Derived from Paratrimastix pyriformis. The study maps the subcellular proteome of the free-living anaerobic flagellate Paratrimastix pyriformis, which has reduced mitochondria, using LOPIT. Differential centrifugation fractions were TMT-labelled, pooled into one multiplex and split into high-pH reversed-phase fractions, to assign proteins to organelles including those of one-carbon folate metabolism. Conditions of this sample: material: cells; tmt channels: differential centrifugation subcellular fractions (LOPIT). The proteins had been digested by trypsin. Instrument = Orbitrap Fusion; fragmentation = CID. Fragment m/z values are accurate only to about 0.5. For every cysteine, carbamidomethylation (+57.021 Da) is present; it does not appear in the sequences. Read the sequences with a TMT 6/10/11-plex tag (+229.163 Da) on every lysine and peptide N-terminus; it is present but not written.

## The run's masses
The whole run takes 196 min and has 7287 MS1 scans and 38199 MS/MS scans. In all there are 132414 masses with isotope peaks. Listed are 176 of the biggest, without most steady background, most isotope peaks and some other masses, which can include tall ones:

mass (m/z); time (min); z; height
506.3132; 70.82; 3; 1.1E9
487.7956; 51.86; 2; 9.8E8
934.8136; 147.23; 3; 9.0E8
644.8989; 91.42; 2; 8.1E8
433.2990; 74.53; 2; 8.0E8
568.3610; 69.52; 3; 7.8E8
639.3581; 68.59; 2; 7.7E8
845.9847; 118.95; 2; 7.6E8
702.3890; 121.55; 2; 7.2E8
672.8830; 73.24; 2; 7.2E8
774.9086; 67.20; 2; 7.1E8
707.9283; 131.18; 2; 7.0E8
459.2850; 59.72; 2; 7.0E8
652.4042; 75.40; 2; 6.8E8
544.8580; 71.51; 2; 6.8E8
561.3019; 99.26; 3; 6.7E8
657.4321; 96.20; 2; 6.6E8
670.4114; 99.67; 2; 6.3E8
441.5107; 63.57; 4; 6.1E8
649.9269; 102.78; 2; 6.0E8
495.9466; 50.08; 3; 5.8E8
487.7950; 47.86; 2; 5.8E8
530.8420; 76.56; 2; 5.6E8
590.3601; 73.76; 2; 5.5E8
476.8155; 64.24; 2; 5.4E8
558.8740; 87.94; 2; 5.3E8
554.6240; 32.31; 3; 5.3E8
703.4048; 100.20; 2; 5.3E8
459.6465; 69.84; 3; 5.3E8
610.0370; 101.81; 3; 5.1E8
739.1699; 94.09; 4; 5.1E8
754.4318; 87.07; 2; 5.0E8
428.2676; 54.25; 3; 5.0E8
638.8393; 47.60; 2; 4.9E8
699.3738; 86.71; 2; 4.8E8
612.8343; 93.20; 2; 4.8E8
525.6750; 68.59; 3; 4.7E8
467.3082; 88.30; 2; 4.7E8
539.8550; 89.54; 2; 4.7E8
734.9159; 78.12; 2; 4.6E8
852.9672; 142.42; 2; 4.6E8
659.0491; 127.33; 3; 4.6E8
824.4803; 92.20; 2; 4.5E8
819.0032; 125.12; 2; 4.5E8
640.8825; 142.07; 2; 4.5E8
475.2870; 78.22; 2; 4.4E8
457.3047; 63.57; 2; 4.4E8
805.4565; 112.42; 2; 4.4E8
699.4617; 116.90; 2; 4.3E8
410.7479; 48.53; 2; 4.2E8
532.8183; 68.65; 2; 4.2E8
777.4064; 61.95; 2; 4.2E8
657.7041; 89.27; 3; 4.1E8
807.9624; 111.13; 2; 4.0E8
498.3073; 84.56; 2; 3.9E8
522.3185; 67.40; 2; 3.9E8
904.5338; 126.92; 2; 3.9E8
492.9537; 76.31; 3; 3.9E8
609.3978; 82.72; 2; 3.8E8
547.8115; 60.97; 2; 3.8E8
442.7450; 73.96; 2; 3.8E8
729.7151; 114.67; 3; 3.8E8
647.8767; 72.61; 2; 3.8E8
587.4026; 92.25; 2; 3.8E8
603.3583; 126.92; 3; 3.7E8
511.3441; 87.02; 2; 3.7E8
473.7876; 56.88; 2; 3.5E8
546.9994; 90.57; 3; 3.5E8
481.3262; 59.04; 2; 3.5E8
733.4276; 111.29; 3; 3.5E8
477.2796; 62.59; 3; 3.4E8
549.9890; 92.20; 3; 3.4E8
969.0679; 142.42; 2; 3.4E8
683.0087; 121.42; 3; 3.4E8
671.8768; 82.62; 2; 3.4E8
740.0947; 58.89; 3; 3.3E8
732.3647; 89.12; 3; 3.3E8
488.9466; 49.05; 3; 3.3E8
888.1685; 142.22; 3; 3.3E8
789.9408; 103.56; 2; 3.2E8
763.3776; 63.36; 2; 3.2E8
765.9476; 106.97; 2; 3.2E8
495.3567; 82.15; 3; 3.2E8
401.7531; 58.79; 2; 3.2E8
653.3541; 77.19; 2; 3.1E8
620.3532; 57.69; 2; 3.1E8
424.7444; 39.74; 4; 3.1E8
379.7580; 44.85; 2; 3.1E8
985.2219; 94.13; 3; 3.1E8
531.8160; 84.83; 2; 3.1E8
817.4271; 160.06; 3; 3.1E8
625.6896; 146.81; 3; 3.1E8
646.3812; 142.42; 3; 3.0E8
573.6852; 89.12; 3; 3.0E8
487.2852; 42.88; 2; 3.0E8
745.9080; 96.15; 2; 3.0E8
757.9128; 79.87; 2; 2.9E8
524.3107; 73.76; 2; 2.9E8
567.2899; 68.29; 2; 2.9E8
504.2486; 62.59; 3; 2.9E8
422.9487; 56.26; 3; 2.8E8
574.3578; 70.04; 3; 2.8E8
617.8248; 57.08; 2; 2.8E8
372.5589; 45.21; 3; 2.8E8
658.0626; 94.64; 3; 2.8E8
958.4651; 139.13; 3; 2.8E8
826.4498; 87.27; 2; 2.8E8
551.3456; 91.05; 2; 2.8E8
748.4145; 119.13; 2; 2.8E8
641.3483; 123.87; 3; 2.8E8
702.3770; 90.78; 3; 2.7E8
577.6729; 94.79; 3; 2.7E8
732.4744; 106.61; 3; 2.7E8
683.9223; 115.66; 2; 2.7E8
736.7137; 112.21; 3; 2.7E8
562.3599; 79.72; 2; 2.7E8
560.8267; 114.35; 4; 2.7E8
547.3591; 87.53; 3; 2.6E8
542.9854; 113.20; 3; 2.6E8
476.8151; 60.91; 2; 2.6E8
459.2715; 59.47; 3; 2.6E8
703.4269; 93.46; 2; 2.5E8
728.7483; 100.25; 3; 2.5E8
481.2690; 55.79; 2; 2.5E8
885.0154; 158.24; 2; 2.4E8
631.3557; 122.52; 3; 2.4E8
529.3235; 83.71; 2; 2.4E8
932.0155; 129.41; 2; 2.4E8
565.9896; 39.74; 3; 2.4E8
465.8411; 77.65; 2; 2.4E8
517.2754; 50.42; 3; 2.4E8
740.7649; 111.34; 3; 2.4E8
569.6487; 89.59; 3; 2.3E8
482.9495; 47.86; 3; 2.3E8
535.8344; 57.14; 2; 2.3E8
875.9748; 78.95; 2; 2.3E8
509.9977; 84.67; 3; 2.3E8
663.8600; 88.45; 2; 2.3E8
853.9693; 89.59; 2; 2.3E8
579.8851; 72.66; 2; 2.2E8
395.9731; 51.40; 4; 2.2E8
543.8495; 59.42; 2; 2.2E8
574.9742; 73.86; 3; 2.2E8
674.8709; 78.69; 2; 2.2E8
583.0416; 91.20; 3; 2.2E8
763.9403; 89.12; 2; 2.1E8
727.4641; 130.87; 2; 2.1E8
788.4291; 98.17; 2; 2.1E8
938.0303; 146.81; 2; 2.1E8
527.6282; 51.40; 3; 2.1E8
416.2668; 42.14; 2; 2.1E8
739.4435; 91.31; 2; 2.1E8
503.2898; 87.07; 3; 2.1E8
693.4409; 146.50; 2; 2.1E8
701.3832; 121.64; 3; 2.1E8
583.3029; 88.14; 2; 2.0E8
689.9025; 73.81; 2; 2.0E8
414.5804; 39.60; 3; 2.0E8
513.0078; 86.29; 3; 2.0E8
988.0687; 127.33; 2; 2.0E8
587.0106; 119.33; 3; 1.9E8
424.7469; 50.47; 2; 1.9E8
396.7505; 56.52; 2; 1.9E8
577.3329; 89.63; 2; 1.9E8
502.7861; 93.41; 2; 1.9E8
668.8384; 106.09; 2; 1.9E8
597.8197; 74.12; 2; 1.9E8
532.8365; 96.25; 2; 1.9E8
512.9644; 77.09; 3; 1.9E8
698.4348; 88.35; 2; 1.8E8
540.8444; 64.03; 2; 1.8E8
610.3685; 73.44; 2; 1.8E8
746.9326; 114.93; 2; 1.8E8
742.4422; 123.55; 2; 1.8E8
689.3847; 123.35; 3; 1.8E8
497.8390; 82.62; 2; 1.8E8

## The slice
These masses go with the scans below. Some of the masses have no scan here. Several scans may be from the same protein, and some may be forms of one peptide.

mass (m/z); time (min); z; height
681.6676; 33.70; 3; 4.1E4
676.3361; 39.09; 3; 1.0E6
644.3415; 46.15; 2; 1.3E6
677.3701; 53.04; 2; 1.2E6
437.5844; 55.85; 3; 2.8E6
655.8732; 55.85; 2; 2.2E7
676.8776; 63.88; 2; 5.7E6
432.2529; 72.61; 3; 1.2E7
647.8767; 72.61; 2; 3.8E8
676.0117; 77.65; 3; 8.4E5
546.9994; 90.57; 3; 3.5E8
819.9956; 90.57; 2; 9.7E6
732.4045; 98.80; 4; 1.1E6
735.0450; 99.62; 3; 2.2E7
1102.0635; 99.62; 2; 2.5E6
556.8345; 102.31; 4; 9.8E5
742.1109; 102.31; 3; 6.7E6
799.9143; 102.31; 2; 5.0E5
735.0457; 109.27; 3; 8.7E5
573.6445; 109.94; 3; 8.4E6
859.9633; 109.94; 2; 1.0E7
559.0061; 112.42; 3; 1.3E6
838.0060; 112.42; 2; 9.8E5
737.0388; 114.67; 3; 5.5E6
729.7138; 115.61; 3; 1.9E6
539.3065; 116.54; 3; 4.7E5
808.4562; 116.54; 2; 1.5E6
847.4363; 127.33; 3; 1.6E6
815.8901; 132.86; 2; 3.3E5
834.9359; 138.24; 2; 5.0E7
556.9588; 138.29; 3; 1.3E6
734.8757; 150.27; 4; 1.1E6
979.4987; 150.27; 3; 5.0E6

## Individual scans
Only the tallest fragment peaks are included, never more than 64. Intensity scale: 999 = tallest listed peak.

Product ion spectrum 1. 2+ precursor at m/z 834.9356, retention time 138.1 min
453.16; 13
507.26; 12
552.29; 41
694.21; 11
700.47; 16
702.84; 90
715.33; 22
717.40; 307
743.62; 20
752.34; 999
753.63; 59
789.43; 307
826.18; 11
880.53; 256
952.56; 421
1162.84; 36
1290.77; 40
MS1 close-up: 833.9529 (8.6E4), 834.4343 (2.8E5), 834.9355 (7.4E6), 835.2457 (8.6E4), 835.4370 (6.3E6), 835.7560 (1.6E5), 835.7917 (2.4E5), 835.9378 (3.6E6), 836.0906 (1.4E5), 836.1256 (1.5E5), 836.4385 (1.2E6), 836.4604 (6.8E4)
Interpreted peaks: 952.56 -> b6, 717.40 -> y6, 789.43 -> b5, 880.53 -> y7, 1290.77 -> b9, 1162.84 -> b8, 700.47 -> y6-17, 507.26 -> y4
Hits:
  ACQTVYPLQNVF - 90%

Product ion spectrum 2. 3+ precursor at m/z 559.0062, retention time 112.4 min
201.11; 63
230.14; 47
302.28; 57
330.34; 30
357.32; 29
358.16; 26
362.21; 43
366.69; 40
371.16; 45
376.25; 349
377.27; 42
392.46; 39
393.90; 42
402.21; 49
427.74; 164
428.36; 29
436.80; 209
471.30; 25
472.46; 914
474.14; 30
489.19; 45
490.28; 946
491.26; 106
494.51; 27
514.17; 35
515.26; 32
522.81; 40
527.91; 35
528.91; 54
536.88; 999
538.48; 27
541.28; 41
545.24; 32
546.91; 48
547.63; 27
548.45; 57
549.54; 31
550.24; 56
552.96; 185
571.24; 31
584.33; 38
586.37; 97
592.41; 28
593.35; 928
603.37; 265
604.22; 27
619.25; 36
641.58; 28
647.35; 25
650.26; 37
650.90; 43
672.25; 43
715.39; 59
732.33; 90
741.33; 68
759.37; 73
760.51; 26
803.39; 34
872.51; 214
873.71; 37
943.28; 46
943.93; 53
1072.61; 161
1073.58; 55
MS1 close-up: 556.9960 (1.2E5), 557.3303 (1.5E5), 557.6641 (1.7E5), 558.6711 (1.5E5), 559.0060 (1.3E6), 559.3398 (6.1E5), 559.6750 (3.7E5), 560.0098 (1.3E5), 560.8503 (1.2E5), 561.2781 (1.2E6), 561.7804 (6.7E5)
Interpreted peaks: 536.88 -> b8^2+, 490.28 -> y2, 593.35 -> b9^2+, 472.46 -> b7^2+, 376.25 -> y1, 603.37 -> y3, 872.51 -> b6, 436.80 -> b6^2+, 427.74 -> b6-18^2+, 1072.61 -> b8, 491.26 -> y2 isotope, 586.37 -> y3-17, 732.33 -> y4, 759.37 -> b5, 715.39 -> y4-17, 1073.58 -> b8 isotope, 402.21 -> y5^2+, 377.27 -> y1 isotope, 803.39 -> y5, 604.22 -> y3 isotope, 760.51 -> b5 isotope
Hits:
  VIETSLAELNK - 99%

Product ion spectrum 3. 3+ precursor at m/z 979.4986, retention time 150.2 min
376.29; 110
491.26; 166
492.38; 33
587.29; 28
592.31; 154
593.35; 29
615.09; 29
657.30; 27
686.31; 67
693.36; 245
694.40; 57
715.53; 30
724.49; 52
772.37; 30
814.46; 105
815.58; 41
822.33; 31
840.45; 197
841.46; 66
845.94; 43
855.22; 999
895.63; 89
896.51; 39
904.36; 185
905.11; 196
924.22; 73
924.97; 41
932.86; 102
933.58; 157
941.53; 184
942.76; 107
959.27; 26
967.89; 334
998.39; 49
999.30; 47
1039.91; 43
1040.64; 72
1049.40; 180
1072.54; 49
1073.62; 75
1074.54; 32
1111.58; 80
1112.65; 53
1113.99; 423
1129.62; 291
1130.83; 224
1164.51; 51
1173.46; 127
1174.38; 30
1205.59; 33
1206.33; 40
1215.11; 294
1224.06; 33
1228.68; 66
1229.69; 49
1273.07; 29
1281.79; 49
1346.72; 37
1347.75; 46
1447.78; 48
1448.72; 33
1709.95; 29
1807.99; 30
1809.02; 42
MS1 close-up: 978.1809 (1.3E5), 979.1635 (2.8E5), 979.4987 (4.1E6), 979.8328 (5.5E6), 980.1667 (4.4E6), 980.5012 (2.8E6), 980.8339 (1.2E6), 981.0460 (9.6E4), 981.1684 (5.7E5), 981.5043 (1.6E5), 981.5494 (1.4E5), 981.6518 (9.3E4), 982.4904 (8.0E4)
Interpreted peaks: 855.22 -> b13^2+, 1113.99 -> b18-18^2+, 1129.62 -> y8, 693.36 -> y4, 840.45 -> y5, 904.36 -> b14^2+, 941.53 -> y6, 1049.40 -> b17^2+, 491.26 -> y2, 592.31 -> y3, 1173.46 -> b19^2+, 376.29 -> y1, 814.46 -> b5, 932.86 -> b15^2+ or y14^2+, 895.63 -> b14-18^2+, 1111.58 -> y8-18, 1073.62 -> b8, 686.31 -> b4, 1228.68 -> y9, 841.46 -> y5 isotope, 694.40 -> y4 isotope, 724.49 -> b11^2+, 1229.69 -> y9 isotope, 1072.54 -> y7, 1447.78 -> b11, 845.94 -> b13-18^2+, 815.58 -> b5 isotope, 1346.72 -> b10, 1448.72 -> b11 isotope, 492.38 -> y2 isotope, 1205.59 -> a9, 1074.54 -> b8 isotope, 715.53 -> b11-18^2+, 772.37 -> b12-18^2+, 1807.99 -> b14, 593.35 -> y3 isotope, 587.29 -> b3
Hits:
  IEDVQGTTCLTNFVGMTFTTDK - 99%

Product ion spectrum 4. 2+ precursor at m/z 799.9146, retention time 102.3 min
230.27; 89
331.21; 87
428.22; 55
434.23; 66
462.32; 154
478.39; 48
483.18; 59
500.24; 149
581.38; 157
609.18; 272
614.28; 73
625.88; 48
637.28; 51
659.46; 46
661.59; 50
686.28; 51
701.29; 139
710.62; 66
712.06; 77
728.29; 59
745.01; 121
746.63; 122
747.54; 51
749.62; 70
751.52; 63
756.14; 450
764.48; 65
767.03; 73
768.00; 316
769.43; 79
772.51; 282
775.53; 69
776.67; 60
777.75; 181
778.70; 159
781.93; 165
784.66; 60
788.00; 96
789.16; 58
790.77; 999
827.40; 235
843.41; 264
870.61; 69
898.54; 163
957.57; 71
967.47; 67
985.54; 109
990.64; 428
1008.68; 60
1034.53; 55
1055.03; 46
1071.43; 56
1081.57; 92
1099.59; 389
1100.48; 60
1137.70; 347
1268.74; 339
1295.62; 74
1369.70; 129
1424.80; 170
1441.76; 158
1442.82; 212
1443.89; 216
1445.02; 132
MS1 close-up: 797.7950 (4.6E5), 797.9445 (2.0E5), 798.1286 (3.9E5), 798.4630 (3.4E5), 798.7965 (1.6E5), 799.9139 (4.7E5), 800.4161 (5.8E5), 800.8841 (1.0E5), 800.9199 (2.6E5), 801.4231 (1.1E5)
Interpreted peaks: 790.77 -> precursor-18^2+, 756.14 -> b4, 990.64 -> y9, 1099.59 -> b8, 1137.70 -> y10, 1268.74 -> y11, 772.51 -> y7, 609.18 -> b3, 843.41 -> y8, 827.40 -> b5, 1424.80 -> b11, 898.54 -> b6, 581.38 -> a3, 462.32 -> b2, 500.24 -> y4, 701.29 -> y6, 985.54 -> b7, 1081.57 -> b8-18, 331.21 -> b1, 1295.62 -> b10, 614.28 -> y5, 957.57 -> a7, 870.61 -> a6, 967.47 -> b7-18, 434.23 -> a2, 1100.48 -> b8 isotope, 483.18 -> y4-17
Hits:
  TMFFAASNPVER - 99%

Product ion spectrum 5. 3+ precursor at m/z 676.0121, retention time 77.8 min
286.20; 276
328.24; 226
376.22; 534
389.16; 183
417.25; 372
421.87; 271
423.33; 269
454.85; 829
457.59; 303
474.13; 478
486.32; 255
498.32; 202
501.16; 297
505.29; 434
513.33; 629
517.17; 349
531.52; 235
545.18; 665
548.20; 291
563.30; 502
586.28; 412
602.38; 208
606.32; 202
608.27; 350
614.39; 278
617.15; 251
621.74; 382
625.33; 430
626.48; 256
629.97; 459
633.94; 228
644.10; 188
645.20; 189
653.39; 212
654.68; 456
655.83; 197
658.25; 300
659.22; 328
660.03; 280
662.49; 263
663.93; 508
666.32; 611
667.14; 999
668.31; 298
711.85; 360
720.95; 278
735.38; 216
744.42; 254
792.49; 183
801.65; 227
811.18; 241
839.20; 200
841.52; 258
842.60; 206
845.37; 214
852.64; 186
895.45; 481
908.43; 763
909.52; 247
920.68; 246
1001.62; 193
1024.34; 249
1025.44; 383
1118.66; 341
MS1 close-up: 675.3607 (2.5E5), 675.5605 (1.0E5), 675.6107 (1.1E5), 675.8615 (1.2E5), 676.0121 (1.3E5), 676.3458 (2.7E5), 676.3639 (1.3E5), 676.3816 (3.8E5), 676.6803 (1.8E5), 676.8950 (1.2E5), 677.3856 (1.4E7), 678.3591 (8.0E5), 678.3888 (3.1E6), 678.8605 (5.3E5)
Interpreted peaks: 454.85 -> y7^2+, 908.43 -> y7, 625.33 -> y5, 586.28 -> b3, 608.27 -> b10^2+, 1118.66 -> b9, 548.20 -> y9^2+, 720.95 -> y13^2+, 423.33 -> b6^2+ or y3-18, 486.32 -> b8-18^2+, 744.42 -> b5, 909.52 -> y7 isotope, 811.18 -> y6, 845.37 -> b6
Hits:
  EINSATSGEPWAIEHR - 75%

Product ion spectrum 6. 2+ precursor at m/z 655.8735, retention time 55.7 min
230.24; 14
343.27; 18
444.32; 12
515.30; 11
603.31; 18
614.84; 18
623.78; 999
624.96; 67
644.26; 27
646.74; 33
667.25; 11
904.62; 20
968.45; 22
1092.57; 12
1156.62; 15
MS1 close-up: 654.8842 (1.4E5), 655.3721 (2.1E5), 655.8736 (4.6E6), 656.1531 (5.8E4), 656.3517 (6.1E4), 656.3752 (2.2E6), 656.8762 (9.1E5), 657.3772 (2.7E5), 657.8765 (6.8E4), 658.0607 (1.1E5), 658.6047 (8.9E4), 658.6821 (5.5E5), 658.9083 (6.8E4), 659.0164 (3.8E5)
Interpreted peaks: 646.74 -> precursor-18^2+, 644.26 -> b4, 968.45 -> y7, 343.27 -> b1, 444.32 -> b2, 515.30 -> b3
Hits:
  LTAESM(ox)GK - 90%

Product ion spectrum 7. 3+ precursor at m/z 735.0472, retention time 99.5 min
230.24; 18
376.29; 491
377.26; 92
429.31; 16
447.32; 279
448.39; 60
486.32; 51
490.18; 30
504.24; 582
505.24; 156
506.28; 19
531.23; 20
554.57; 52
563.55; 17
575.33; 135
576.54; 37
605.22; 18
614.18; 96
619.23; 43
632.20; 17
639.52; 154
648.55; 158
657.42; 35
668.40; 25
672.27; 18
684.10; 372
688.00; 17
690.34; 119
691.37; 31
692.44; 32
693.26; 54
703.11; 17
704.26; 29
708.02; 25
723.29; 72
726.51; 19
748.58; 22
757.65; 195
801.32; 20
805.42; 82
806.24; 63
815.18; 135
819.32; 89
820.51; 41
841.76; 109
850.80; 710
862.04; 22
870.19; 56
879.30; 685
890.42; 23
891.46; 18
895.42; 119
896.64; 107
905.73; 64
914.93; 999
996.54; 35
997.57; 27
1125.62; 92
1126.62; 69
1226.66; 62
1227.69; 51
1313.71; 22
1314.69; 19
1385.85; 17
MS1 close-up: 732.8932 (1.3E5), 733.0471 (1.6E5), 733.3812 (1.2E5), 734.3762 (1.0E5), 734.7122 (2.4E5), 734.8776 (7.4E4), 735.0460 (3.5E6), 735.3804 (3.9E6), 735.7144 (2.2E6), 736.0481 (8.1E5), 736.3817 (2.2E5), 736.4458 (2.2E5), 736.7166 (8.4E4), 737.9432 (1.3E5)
Interpreted peaks: 850.80 -> b13^2+, 879.30 -> b14^2+, 504.24 -> y3, 376.29 -> y1, 684.10 -> b10-18^2+, 447.32 -> y2, 757.65 -> b11^2+, 648.55 -> b9-18^2+, 505.24 -> y3 isotope, 815.18 -> b12^2+, 575.33 -> y4, 690.34 -> y5, 895.42 -> b5, 841.76 -> b13-18^2+ or b13-17^2+, 614.18 -> b8^2+, 377.26 -> y1 isotope, 1125.62 -> b7, 819.32 -> y6, 1126.62 -> b7 isotope, 1226.66 -> b8, 448.39 -> y2 isotope, 486.32 -> y3-18, 1227.69 -> b8 isotope, 619.23 -> b3, 820.51 -> y6 isotope, 657.42 -> b9^2+, 996.54 -> b6, 691.37 -> y5 isotope, 490.18 -> b2, 997.57 -> b6 isotope, 890.42 -> y7, 1313.71 -> b9, 801.32 -> y6-18, 1314.69 -> b9 isotope
Hits:
  LM(ox)ELYTETSAEDAGAK - 99%

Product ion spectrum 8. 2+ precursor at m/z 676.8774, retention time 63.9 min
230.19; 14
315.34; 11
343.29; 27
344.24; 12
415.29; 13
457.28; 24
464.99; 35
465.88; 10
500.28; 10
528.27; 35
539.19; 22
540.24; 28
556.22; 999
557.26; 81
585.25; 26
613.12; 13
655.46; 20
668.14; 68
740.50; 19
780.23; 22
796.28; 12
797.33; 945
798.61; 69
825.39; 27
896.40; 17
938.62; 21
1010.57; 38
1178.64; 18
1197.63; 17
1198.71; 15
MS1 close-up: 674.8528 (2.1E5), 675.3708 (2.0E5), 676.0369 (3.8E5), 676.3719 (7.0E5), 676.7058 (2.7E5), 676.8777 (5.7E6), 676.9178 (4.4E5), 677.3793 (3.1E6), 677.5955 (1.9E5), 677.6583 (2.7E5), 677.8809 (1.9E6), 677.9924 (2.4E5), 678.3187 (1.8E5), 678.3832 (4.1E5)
Interpreted peaks: 556.22 -> y5, 797.33 -> b6, 1010.57 -> y10, 528.27 -> b3, 343.29 -> b1, 825.39 -> y8, 585.25 -> b4, 457.28 -> b2, 539.19 -> y5-17, 780.23 -> b6-17, 1178.64 -> b10, 500.28 -> a3
Hits:
  LNAGPDPNAVR - 99%

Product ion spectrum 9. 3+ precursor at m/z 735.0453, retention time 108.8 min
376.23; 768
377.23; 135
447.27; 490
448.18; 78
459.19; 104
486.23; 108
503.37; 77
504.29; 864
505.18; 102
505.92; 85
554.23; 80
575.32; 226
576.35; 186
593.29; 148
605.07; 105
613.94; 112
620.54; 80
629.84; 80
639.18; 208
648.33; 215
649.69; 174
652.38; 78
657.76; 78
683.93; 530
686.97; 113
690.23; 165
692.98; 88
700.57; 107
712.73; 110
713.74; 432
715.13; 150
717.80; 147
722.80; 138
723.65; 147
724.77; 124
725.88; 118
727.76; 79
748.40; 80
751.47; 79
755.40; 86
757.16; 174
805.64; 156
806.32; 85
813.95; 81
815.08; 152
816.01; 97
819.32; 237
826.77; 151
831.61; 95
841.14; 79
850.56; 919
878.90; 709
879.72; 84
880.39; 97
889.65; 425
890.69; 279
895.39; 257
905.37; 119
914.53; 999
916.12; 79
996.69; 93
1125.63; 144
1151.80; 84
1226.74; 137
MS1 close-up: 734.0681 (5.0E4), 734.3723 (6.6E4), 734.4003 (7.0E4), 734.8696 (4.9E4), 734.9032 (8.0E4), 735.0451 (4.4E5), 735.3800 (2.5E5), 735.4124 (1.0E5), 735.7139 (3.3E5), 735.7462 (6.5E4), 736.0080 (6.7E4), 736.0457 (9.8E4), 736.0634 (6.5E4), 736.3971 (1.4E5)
Same precursor as scan 7, but 9 min later. Recurring here: that scan's b13^2+, b14^2+, y1, y2, y3, y4, y5 and y6.
Interpreted peaks: 914.53 -> b15^2+, 850.56 -> b13^2+, 504.29 -> y3, 376.23 -> y1, 878.90 -> b14^2+, 683.93 -> b10-18^2+, 447.27 -> y2, 895.39 -> b5, 819.32 -> y6, 575.32 -> y4, 648.33 -> b9-18^2+, 690.23 -> y5, 815.08 -> b12^2+, 1125.63 -> b7, 377.23 -> y1 isotope, 905.37 -> b15-18^2+, 613.94 -> b8^2+, 505.18 -> y3 isotope, 692.98 -> b10^2+, 748.40 -> b11-18^2+, 448.18 -> y2 isotope, 657.76 -> b9^2+
Hits:
  LM(ox)ELYTETSAEDAGAK - 99%

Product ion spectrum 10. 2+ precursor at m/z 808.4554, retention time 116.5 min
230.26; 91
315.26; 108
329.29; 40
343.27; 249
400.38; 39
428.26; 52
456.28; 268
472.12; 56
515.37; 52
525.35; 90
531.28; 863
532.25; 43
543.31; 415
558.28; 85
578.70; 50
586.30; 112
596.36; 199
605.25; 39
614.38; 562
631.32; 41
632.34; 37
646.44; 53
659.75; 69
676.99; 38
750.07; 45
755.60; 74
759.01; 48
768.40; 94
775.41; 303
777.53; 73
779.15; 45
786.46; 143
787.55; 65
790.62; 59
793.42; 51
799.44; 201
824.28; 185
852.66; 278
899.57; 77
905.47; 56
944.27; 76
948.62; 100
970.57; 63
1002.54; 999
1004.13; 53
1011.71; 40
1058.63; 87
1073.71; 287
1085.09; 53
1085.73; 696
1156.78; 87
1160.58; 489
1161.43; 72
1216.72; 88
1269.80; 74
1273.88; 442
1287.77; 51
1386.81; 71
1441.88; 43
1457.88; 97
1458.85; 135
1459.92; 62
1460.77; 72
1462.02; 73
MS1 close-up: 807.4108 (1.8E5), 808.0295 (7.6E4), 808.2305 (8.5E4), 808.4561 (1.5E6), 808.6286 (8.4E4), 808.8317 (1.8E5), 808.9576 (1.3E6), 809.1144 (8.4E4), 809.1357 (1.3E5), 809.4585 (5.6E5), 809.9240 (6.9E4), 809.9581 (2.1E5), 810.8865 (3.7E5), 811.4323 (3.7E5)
Interpreted peaks: 1002.54 -> y10, 531.28 -> y5, 1085.73 -> b9, 614.38 -> b4, 1160.58 -> y12, 1273.88 -> y13, 543.31 -> b3, 1073.71 -> y11, 456.28 -> b2, 343.27 -> b1, 799.44 -> precursor-18^2+, 596.36 -> b4-18, 586.30 -> a4, 315.26 -> a1, 768.40 -> b6, 525.35 -> b3-18, 1156.78 -> b10, 899.57 -> b7, 1269.80 -> b11, 1161.43 -> y12 isotope, 970.57 -> b8, 905.47 -> y9, 646.44 -> y6, 428.26 -> a2, 515.37 -> a3, 1441.88 -> b13, 532.25 -> y5 isotope, 329.29 -> y3-18
Hits:
  LLSAPGMADALTAR - 99%

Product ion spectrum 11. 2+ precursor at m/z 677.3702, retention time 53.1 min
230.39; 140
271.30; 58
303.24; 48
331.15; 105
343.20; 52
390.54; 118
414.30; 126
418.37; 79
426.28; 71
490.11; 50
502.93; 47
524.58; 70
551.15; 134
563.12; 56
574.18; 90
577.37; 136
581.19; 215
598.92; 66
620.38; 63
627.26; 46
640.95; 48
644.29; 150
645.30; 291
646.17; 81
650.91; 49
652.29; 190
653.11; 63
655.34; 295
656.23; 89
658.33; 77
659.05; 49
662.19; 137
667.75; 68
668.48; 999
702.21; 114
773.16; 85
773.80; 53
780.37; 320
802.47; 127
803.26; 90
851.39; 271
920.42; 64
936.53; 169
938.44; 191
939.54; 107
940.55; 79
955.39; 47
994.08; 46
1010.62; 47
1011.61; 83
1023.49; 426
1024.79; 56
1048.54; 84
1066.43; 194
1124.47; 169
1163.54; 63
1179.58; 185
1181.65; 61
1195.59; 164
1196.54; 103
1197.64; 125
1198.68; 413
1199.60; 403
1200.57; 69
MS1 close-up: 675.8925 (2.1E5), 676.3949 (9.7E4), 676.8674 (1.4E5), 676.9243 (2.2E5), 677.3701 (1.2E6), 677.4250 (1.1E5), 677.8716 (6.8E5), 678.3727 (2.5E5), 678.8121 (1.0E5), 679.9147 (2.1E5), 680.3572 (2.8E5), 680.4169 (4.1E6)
Interpreted peaks: 668.48 -> precursor-18^2+, 1023.49 -> y9, 780.37 -> b5, 851.39 -> b6, 581.19 -> b3, 1066.43 -> b8, 938.44 -> b7, 652.29 -> b4, 1179.58 -> b9, 936.53 -> y8, 702.21 -> y6, 939.54 -> b7 isotope, 331.15 -> b1, 574.18 -> y5, 1048.54 -> b8-18, 920.42 -> b7-18, 653.11 -> b4 isotope, 563.12 -> b3-18, 303.24 -> a1
Hits:
  TSYAQASQLR - 99%

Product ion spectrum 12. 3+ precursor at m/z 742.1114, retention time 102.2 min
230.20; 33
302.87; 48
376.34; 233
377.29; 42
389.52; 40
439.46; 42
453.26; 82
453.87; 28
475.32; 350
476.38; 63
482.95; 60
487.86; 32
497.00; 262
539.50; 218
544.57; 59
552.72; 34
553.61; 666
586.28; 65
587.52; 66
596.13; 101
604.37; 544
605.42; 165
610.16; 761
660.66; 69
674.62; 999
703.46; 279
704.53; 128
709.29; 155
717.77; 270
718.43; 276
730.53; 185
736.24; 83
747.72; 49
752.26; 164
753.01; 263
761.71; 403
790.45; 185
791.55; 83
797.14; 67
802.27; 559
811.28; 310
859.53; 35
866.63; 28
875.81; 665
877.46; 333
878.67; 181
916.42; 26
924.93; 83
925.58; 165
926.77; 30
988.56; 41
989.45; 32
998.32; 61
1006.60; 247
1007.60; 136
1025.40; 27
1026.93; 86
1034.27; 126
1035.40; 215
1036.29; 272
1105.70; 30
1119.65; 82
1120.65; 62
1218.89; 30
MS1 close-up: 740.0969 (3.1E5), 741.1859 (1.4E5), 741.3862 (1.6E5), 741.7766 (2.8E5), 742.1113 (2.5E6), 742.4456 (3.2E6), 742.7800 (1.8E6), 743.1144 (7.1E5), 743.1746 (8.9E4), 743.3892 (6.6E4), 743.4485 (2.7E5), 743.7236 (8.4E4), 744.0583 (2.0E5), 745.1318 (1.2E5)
Interpreted peaks: 674.62 -> b7^2+, 610.16 -> b6^2+, 553.61 -> b5^2+, 875.81 -> b11^2+, 604.37 -> y3, 761.71 -> b9^2+, 475.32 -> y2, 877.46 -> y6, 811.28 -> b10^2+, 703.46 -> y4, 717.77 -> b8^2+, 497.00 -> b4^2+, 1006.60 -> y7, 376.34 -> y1, 790.45 -> y5, 605.42 -> y3 isotope, 1007.60 -> y7 isotope, 704.53 -> y4 isotope, 736.24 -> precursor-18^3+, 924.93 -> b12^2+, 791.55 -> y5 isotope, 453.26 -> b3^2+, 1119.65 -> y8, 660.66 -> y10^2+, 587.52 -> b1, 586.28 -> y3-18, 476.38 -> y2 isotope, 1120.65 -> y8 isotope, 302.87 -> y3^2+, 377.29 -> y1 isotope, 439.46 -> y6^2+, 988.56 -> y7-18, 859.53 -> y6-18, 989.45 -> y7-18 isotope, 1105.70 -> b5, 866.63 -> b11-18^2+
Hits:
  KW(kyn)QSLIESSVEVK - 90%

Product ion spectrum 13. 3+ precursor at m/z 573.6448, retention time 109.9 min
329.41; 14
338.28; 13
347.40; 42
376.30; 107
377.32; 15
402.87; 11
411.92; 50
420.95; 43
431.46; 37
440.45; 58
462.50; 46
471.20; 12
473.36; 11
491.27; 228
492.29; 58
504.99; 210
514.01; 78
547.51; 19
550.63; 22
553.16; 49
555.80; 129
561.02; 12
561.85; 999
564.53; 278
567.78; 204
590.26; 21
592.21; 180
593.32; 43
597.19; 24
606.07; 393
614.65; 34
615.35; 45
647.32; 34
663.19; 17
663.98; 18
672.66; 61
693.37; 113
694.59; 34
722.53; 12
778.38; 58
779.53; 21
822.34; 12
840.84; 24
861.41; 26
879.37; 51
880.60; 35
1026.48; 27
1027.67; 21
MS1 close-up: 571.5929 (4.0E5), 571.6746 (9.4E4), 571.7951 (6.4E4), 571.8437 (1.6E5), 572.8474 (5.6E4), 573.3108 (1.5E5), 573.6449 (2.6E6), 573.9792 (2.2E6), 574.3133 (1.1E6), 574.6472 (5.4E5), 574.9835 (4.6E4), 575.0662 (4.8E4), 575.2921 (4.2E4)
Relative to scan 3, the neutral mass is about 1217.56 Da lighter. Shared peaks include that scan's y1, y3 and y4. Shifted by that mass, divided by the ion's charge: scan 3's b14 to 590.26 (b3 here), b17^2+ to 440.45 (b6^2+ here), b19^2+ to 564.53 (b8^2+ here).
Interpreted peaks: 606.07 -> b9-18^2+ or y9-18^2+, 564.53 -> b8^2+, 491.27 -> y2 or b2, 504.99 -> b7-18^2+, 567.78 -> precursor-18^3+, 592.21 -> y3, 693.37 -> y4, 376.30 -> y1, 440.45 -> b6^2+, 778.38 -> b5, 879.37 -> b6, 593.32 -> y3 isotope, 420.95 -> y5^2+, 647.32 -> b4, 1026.48 -> b7, 861.41 -> b6-18, 590.26 -> b3, 779.53 -> b5 isotope, 1027.67 -> b7 isotope, 377.32 -> y1 isotope
Hits:
  NFVGMTFTTDK - 99%

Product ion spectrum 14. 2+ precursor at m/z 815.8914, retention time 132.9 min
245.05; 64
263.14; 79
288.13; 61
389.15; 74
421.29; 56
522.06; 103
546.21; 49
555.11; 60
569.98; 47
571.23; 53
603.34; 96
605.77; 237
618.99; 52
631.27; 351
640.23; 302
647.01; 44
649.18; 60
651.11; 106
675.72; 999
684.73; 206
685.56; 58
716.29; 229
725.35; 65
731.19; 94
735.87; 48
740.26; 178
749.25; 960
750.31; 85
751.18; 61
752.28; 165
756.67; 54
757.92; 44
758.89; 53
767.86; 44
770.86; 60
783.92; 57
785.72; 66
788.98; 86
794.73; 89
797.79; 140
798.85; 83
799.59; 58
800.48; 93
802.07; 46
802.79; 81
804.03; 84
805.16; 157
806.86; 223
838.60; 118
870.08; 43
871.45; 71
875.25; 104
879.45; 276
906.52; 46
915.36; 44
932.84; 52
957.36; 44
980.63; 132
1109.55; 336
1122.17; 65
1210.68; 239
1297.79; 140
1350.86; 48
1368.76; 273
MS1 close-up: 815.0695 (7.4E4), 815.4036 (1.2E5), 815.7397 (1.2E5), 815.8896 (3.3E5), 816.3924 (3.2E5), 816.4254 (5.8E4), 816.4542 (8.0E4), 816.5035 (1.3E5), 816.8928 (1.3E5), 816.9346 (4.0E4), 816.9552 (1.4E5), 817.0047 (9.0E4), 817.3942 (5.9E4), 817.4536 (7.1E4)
Interpreted peaks: 1109.55 -> b7, 879.45 -> b5, 1368.76 -> b10, 1210.68 -> b8, 716.29 -> b4, 806.86 -> precursor-18^2+, 752.28 -> y7, 1297.79 -> b9, 980.63 -> b6, 651.11 -> y6, 522.06 -> y5, 603.34 -> b3, 263.14 -> y2, 245.05 -> y2-18, 421.29 -> y4, 1350.86 -> b10-18, 915.36 -> y8
Hits:
  LMELYTETSAED - 99%

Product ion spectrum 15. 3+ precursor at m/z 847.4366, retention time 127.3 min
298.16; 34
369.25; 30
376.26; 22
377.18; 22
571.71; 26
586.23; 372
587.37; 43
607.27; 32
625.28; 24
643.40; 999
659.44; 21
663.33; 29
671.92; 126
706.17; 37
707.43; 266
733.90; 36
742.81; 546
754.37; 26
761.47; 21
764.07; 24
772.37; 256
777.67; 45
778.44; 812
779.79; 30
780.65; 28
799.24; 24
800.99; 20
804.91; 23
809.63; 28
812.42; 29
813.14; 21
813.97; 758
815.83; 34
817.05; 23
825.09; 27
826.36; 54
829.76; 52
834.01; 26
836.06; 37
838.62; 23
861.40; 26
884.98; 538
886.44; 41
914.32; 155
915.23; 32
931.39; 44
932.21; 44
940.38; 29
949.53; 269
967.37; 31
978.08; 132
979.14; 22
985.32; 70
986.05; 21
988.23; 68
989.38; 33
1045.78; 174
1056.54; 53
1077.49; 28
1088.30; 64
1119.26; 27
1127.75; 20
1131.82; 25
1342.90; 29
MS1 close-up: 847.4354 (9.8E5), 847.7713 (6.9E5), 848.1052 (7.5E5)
Interpreted peaks: 643.40 -> y6, 778.44 -> b14^2+, 813.97 -> b15^2+, 742.81 -> b13^2+, 884.98 -> b17^2+, 586.23 -> y5, 949.53 -> b18^2+, 707.43 -> b12^2+, 772.37 -> y7, 1045.78 -> b8, 914.32 -> y9, 978.08 -> b19^2+, 671.92 -> b11^2+, 985.32 -> y10, 826.36 -> y8-17, 1056.54 -> y11, 931.39 -> b7, 587.37 -> y5 isotope, 915.23 -> y9 isotope, 1342.90 -> b11, 754.37 -> y7-18, 625.28 -> y6-18, 377.18 -> b1, 761.47 -> b5
Hits:
  FLAEAGLNPAEAAAAAAEGPQGER - 99%

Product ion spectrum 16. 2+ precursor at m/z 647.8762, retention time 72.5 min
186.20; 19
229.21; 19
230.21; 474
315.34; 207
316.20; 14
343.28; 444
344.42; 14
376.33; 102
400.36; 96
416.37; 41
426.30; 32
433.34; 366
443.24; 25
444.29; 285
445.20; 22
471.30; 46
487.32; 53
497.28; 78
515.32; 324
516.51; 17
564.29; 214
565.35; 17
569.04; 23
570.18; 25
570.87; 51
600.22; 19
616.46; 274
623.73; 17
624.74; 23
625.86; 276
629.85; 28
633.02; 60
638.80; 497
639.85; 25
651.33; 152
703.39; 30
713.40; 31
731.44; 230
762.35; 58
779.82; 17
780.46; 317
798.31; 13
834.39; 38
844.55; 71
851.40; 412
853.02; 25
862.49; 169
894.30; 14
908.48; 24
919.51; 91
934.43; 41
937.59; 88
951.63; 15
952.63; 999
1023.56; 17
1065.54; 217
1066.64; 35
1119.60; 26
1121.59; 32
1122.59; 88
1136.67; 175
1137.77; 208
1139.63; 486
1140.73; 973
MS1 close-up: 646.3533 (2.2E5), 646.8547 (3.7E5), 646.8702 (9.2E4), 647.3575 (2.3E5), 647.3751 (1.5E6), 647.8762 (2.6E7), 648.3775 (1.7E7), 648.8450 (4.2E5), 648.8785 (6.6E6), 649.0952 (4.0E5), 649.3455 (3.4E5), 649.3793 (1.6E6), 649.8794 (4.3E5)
Compared with scan 6, this peptide measures about 15.99 Da lighter. Shared peaks include scan 6's b1, b2 and b3. Shifted by that mass: that scan's y7 to 952.63.
Interpreted peaks: 952.63 -> y7, 638.80 -> precursor-18^2+, 343.28 -> b1, 851.40 -> y6, 433.34 -> y2, 515.32 -> b3, 780.46 -> y5, 444.29 -> b2, 616.46 -> a4, 731.44 -> b5, 564.29 -> y3, 315.34 -> a1, 862.49 -> b6, 651.33 -> y4, 376.33 -> y1, 919.51 -> b7, 497.28 -> b3-18, 844.55 -> b6-18, 762.35 -> y5-18, 487.32 -> a3, 934.43 -> y7-18, 426.30 -> b2-18, 713.40 -> b5-18, 703.39 -> a5, 445.20 -> b2 isotope, 565.35 -> y3 isotope, 516.51 -> b3 isotope
Hits:
  LTAESMGK - 99%

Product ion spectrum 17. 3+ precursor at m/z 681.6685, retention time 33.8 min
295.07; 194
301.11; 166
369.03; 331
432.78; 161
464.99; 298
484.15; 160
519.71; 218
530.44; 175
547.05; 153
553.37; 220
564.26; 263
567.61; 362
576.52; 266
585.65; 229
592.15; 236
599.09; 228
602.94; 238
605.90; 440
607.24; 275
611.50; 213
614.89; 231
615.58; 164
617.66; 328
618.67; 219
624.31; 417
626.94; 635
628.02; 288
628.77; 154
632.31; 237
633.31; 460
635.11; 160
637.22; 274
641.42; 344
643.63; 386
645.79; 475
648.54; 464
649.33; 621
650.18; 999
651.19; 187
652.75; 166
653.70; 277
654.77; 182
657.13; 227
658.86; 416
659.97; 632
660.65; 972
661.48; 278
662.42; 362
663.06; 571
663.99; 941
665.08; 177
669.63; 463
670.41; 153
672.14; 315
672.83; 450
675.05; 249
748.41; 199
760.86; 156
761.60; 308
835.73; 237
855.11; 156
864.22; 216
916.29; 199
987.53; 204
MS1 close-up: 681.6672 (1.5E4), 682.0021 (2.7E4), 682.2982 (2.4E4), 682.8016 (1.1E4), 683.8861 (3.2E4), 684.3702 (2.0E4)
Interpreted peaks: 626.94 -> b9^2+, 464.99 -> y8^2+, 564.26 -> y10^2+, 835.73 -> b13^2+, 592.15 -> y5, 987.53 -> b7, 916.29 -> b6, 530.44 -> b3, 301.11 -> b1
Hits:
  ATQEQEAQHQAAM(ox)AQR - 98%

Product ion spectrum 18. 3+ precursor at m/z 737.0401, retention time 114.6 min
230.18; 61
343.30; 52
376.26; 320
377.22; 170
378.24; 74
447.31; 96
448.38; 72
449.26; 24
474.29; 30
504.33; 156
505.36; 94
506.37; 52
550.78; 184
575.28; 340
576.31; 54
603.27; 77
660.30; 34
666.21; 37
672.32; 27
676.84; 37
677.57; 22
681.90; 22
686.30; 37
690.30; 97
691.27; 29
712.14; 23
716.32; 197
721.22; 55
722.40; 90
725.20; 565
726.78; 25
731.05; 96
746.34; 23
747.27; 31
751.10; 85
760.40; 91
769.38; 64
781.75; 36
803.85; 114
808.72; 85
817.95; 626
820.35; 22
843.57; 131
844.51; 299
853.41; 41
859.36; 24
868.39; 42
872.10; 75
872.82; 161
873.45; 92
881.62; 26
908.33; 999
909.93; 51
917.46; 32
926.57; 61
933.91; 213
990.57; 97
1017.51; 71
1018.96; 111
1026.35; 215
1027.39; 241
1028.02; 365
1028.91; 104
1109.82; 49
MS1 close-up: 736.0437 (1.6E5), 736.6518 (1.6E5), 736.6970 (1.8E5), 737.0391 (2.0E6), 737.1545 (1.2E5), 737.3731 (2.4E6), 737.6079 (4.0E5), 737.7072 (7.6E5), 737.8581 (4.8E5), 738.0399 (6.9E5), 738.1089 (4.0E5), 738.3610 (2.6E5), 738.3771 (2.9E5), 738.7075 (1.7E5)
Relative to scan 7, the neutral mass is about 5.98 Da heavier. Shared peaks include that scan's y1, y2, y3, y4 and y5. Moved by the same mass, divided by the ion's charge: that scan's b11^2+ to 760.40, b12^2+ to 817.95, b13^2+ to 853.41.
Interpreted peaks: 908.33 -> b15-18^2+, 817.95 -> b12^2+, 575.28 -> y4, 376.26 -> y1, 844.51 -> b13-18^2+, 933.91 -> y15^2+, 716.32 -> b4, 550.78 -> y9^2+, 872.82 -> b14-18^2+, 504.33 -> y3, 803.85 -> y13^2+, 690.30 -> y5, 447.31 -> y2, 731.05 -> precursor-18^3+, 760.40 -> b11^2+, 603.27 -> b3, 576.31 -> y4 isotope, 343.30 -> b1, 868.39 -> y14^2+, 853.41 -> b13^2+, 917.46 -> b15^2+, 747.27 -> y12^2+, 474.29 -> b2, 691.27 -> y5 isotope, 672.32 -> y5-18
Hits:
  LMELYTETSAEDAGAK with a sodium ion in place of a proton (+21.982 Da) (unlocalised) - 90%

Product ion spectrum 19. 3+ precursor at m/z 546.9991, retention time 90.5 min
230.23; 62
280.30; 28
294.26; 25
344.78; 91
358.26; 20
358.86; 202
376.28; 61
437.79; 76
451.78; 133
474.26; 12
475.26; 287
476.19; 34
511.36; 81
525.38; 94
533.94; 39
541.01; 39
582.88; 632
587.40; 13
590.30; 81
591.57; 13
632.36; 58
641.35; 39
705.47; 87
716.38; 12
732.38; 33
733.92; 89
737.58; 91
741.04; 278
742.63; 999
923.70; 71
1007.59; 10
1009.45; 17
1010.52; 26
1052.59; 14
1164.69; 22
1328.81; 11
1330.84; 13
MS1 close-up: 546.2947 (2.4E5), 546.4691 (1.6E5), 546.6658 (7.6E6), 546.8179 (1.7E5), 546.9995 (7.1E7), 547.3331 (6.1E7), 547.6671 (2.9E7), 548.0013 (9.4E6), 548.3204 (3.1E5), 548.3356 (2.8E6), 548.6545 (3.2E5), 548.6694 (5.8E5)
Interpreted peaks: 582.88 -> b5^2+, 475.26 -> y2, 358.86 -> b2^2+, 451.78 -> b3^2+, 525.38 -> b4^2+, 737.58 -> y4, 590.30 -> y3, 923.70 -> y5, 376.28 -> y1, 632.36 -> b6^2+, 541.01 -> precursor-18^3+, 476.19 -> y2 isotope, 294.26 -> b1^2+, 1164.69 -> b5, 1052.59 -> y6, 587.40 -> b1, 716.38 -> b2
Hits:
  KEWFDVK - 99%

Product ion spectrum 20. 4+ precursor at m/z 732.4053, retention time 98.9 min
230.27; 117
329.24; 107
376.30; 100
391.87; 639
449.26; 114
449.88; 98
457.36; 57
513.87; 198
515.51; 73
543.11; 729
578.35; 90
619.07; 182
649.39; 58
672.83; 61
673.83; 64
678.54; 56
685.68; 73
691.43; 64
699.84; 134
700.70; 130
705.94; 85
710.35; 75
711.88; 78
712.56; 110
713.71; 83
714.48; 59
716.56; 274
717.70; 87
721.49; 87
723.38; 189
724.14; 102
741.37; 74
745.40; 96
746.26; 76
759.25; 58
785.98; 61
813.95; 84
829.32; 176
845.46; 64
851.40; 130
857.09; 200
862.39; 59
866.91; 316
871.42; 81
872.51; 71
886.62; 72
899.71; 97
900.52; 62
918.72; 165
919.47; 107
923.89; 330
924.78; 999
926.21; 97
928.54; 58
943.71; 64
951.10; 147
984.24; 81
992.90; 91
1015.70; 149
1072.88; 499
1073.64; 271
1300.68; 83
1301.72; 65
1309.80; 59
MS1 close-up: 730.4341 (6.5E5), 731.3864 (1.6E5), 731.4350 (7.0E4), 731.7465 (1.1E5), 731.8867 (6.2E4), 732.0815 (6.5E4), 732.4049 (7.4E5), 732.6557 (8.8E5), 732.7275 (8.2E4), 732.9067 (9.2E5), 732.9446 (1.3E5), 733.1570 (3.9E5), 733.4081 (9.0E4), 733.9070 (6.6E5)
Interpreted peaks: 543.11 -> y9^3+, 391.87 -> y4^2+, 1072.88 -> b15^2+ or b8, 866.91 -> y18^3+, 513.87 -> y6^2+, 619.07 -> y11^3+, 829.32 -> y17^3+ or b11^2+, 1015.70 -> b14^2+, 951.10 -> b13^2+, 851.40 -> b18^3+, 449.26 -> y5^2+, 329.24 -> b1, 376.30 -> y1, 992.90 -> y12^2+, 578.35 -> y7^2+, 813.95 -> y9^2+, 1300.68 -> b10, 871.42 -> y10^2+, 741.37 -> b5-18, 886.62 -> b12^2+, 1301.72 -> b10 isotope, 943.71 -> b7, 759.25 -> b5, 678.54 -> y3-17
Hits:
  VIETSLAELN(deam)KNEEDSYRK - 85%
  VIETSLAELNKN(deam)EEDSYRK - 5%
Too few site-determining ions to place the modification firmly.

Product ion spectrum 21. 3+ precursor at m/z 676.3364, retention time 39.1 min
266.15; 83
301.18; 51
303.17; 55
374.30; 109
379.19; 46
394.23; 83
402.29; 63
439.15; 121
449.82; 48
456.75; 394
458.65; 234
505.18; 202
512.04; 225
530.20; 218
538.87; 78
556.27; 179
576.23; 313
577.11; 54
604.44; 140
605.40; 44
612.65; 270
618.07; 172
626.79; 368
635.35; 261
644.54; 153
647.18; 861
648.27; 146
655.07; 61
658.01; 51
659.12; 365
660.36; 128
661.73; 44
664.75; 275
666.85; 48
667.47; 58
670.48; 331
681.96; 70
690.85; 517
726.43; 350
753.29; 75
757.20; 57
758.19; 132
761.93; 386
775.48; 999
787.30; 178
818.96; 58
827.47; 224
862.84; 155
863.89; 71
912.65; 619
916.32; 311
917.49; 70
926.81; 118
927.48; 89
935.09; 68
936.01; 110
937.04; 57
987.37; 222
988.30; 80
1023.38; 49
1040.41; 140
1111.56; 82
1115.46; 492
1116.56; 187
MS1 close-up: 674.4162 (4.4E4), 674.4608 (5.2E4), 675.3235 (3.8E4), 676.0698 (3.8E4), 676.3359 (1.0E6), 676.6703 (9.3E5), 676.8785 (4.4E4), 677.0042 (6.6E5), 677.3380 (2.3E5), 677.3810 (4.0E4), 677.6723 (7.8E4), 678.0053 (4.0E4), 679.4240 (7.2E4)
Relative to scan 17, the neutral mass is about 16.00 Da lighter. The peaks in common include scan 17's b1, b3, b6, b7 and b9^2+. Shifted by that mass, divided by the ion's charge: that scan's b13^2+ to 827.47, y5 to 576.23, y8^2+ to 456.75, y10^2+ to 556.27.
Interpreted peaks: 775.48 -> y7, 647.18 -> y6, 690.85 -> b10^2+, 1115.46 -> b8, 456.75 -> y8^2+, 761.93 -> b12^2+, 626.79 -> b9^2+, 659.12 -> b4, 726.43 -> b11^2+, 670.48 -> precursor-18^3+, 576.23 -> y5, 916.32 -> b6, 458.65 -> b6^2+, 827.47 -> b13^2+, 987.37 -> b7, 530.20 -> b3, 505.18 -> y4, 1116.56 -> b8 isotope, 556.27 -> y10^2+, 787.30 -> b5, 862.84 -> b14^2+, 648.27 -> y6 isotope, 1040.41 -> y9, 758.19 -> y7-17, 926.81 -> b15^2+, 394.23 -> b5^2+, 1111.56 -> y10, 988.30 -> b7 isotope, 917.49 -> b6 isotope, 402.29 -> b2, 757.20 -> y7-18, 303.17 -> y2, 577.11 -> y5 isotope, 301.18 -> b1, 1023.38 -> y9-17
Hits:
  ATQEQEAQHQAAMAQR - 99%

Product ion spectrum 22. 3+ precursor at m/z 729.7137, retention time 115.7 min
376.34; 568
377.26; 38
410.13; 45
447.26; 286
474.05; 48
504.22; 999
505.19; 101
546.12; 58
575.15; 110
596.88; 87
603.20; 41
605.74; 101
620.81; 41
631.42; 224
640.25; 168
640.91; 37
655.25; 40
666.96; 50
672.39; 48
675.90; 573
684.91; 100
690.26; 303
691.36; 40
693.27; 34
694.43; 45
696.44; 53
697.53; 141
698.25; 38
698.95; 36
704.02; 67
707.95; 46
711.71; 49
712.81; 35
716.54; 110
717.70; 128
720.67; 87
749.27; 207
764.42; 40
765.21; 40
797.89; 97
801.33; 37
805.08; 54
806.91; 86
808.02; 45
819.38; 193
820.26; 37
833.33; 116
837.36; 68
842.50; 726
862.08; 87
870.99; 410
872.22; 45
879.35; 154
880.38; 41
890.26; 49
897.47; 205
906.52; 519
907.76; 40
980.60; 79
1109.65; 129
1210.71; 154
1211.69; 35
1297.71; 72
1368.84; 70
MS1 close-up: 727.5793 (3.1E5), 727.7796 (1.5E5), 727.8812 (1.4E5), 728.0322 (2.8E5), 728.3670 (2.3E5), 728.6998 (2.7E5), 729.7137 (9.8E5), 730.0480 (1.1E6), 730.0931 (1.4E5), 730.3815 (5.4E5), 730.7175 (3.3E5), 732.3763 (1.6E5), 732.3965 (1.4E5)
Relative to scan 9, this peptide measures about 15.99 Da lighter. The peaks in common include scan 9's y1, y2, y3, y5 and y6. Shifted by that mass, divided by the ion's charge: that scan's b5 to 879.35, b7 to 1109.65, b8^2+ to 605.74, b10^2+ to 684.91, b12^2+ to 806.91.
Interpreted peaks: 504.22 -> y3, 842.50 -> b13^2+, 675.90 -> b10-18^2+, 376.34 -> y1, 906.52 -> b15^2+, 870.99 -> b14^2+, 690.26 -> y5, 447.26 -> y2, 749.27 -> b11^2+, 897.47 -> b15-18^2+, 819.38 -> y6, 640.25 -> b9-18^2+, 1210.71 -> b8, 879.35 -> b5, 1109.65 -> b7, 833.33 -> b13-18^2+, 575.15 -> y4 or a3, 716.54 -> b4, 505.19 -> y3 isotope, 605.74 -> b8^2+, 684.91 -> b10^2+, 797.89 -> b12-18^2+, 596.88 -> b8-18^2+, 862.08 -> b14-18^2+, 806.91 -> b12^2+, 980.60 -> b6, 1297.71 -> b9, 890.26 -> y7, 474.05 -> b2, 672.39 -> y5-18, 410.13 -> y6^2+, 603.20 -> b3, 880.38 -> b5 isotope, 691.36 -> y5 isotope, 377.26 -> y1 isotope, 820.26 -> y6 isotope, 801.33 -> y6-18, 1211.69 -> b8 isotope
Hits:
  LMELYTETSAEDAGAK - 99%

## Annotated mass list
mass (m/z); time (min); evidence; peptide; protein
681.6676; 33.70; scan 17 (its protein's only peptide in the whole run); ATQEQEAQHQAAM(ox)AQR; Kinesin-like protein (A0ABQ8UHD6) (rests on one peptide)
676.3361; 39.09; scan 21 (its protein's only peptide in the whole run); ATQEQEAQHQAAMAQR; Kinesin-like protein (A0ABQ8UHD6) (rests on one peptide)
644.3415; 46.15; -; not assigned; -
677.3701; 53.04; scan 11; TSYAQASQLR; Small ribosomal subunit protein eS1 (A0ABQ9YMN6)
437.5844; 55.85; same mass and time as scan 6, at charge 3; LTAESM(ox)GK; Small ribosomal subunit protein eS1 (A0ABQ9YMN6)
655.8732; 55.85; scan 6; LTAESM(ox)GK; Small ribosomal subunit protein eS1 (A0ABQ9YMN6)
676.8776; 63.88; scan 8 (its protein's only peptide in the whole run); LNAGPDPNAVR; tRNA (guanine(9)-N(1))-methyltransferase (A0ABQ8UDA8) (rests on one peptide)
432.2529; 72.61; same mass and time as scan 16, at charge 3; LTAESMGK; Small ribosomal subunit protein eS1 (A0ABQ9YMN6)
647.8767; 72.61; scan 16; LTAESMGK; Small ribosomal subunit protein eS1 (A0ABQ9YMN6)
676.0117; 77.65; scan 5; EINSATSGEPWAIEHR (uncertain); Branchpoint-bridging protein (A0ABQ8UJA9), if the peptide is right
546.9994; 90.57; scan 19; KEWFDVK; Small ribosomal subunit protein eS1 (A0ABQ9YMN6)
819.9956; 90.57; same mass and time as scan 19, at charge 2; KEWFDVK; Small ribosomal subunit protein eS1 (A0ABQ9YMN6)
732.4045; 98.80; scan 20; VIETSLAELN(deam)KNEEDSYRK (site uncertain); Small ribosomal subunit protein eS1 (A0ABQ9YMN6)
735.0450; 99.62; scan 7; LM(ox)ELYTETSAEDAGAK; Small ribosomal subunit protein eS1 (A0ABQ9YMN6)
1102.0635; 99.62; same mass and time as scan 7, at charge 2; LM(ox)ELYTETSAEDAGAK; Small ribosomal subunit protein eS1 (A0ABQ9YMN6)
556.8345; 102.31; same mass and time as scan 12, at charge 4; KW(kyn)QSLIESSVEVK; Small ribosomal subunit protein eS1 (A0ABQ9YMN6)
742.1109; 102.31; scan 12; KW(kyn)QSLIESSVEVK; Small ribosomal subunit protein eS1 (A0ABQ9YMN6)
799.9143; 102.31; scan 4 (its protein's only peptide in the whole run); TMFFAASNPVER; PH domain-containing protein (A0ABQ8UKJ0) (rests on one peptide)
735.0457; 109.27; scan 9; LM(ox)ELYTETSAEDAGAK; Small ribosomal subunit protein eS1 (A0ABQ9YMN6)
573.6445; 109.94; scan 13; NFVGMTFTTDK; Small ribosomal subunit protein eS1 (A0ABQ9YMN6)
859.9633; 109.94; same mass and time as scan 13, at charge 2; NFVGMTFTTDK; Small ribosomal subunit protein eS1 (A0ABQ9YMN6)
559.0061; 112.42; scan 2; VIETSLAELNK; Small ribosomal subunit protein eS1 (A0ABQ9YMN6)
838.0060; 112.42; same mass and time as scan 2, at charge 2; VIETSLAELNK; Small ribosomal subunit protein eS1 (A0ABQ9YMN6)
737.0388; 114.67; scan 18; LMELYTETSAEDAGAK plus a sodium ion in place of a proton (+21.982 Da), site not determined; Small ribosomal subunit protein eS1 (A0ABQ9YMN6)
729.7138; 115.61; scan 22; LMELYTETSAEDAGAK; Small ribosomal subunit protein eS1 (A0ABQ9YMN6)
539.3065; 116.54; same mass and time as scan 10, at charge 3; LLSAPGMADALTAR; Nuclear pore complex protein Nup98-Nup96 (A0ABQ8ULG2)
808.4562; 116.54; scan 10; LLSAPGMADALTAR; Nuclear pore complex protein Nup98-Nup96 (A0ABQ8ULG2)
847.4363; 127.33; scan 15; FLAEAGLNPAEAAAAAAEGPQGER; Branchpoint-bridging protein (A0ABQ8UJA9)
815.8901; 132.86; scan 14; LMELYTETSAED; Small ribosomal subunit protein eS1 (A0ABQ9YMN6)
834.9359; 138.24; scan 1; ACQTVYPLQNVF; Small ribosomal subunit protein eS1 (A0ABQ9YMN6)
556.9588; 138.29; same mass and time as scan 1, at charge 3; ACQTVYPLQNVF; Small ribosomal subunit protein eS1 (A0ABQ9YMN6)
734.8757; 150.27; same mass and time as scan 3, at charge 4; IEDVQGTTCLTNFVGMTFTTDK; Small ribosomal subunit protein eS1 (A0ABQ9YMN6)
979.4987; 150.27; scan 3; IEDVQGTTCLTNFVGMTFTTDK; Small ribosomal subunit protein eS1 (A0ABQ9YMN6)

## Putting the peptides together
- Scans 1, 2, 3, 6, 7, 9, 11, 12, 13, 14, 16, 18, 19, 20 and 22: 11 peptides of Small ribosomal subunit protein eS1 (PAPYR_7899, A0ABQ9YMN6). These scans cover residues 28-34, 66-84, 89-110, 117-129, 154-163, 189-196, 201-212 and 229-244 of its 265 residues.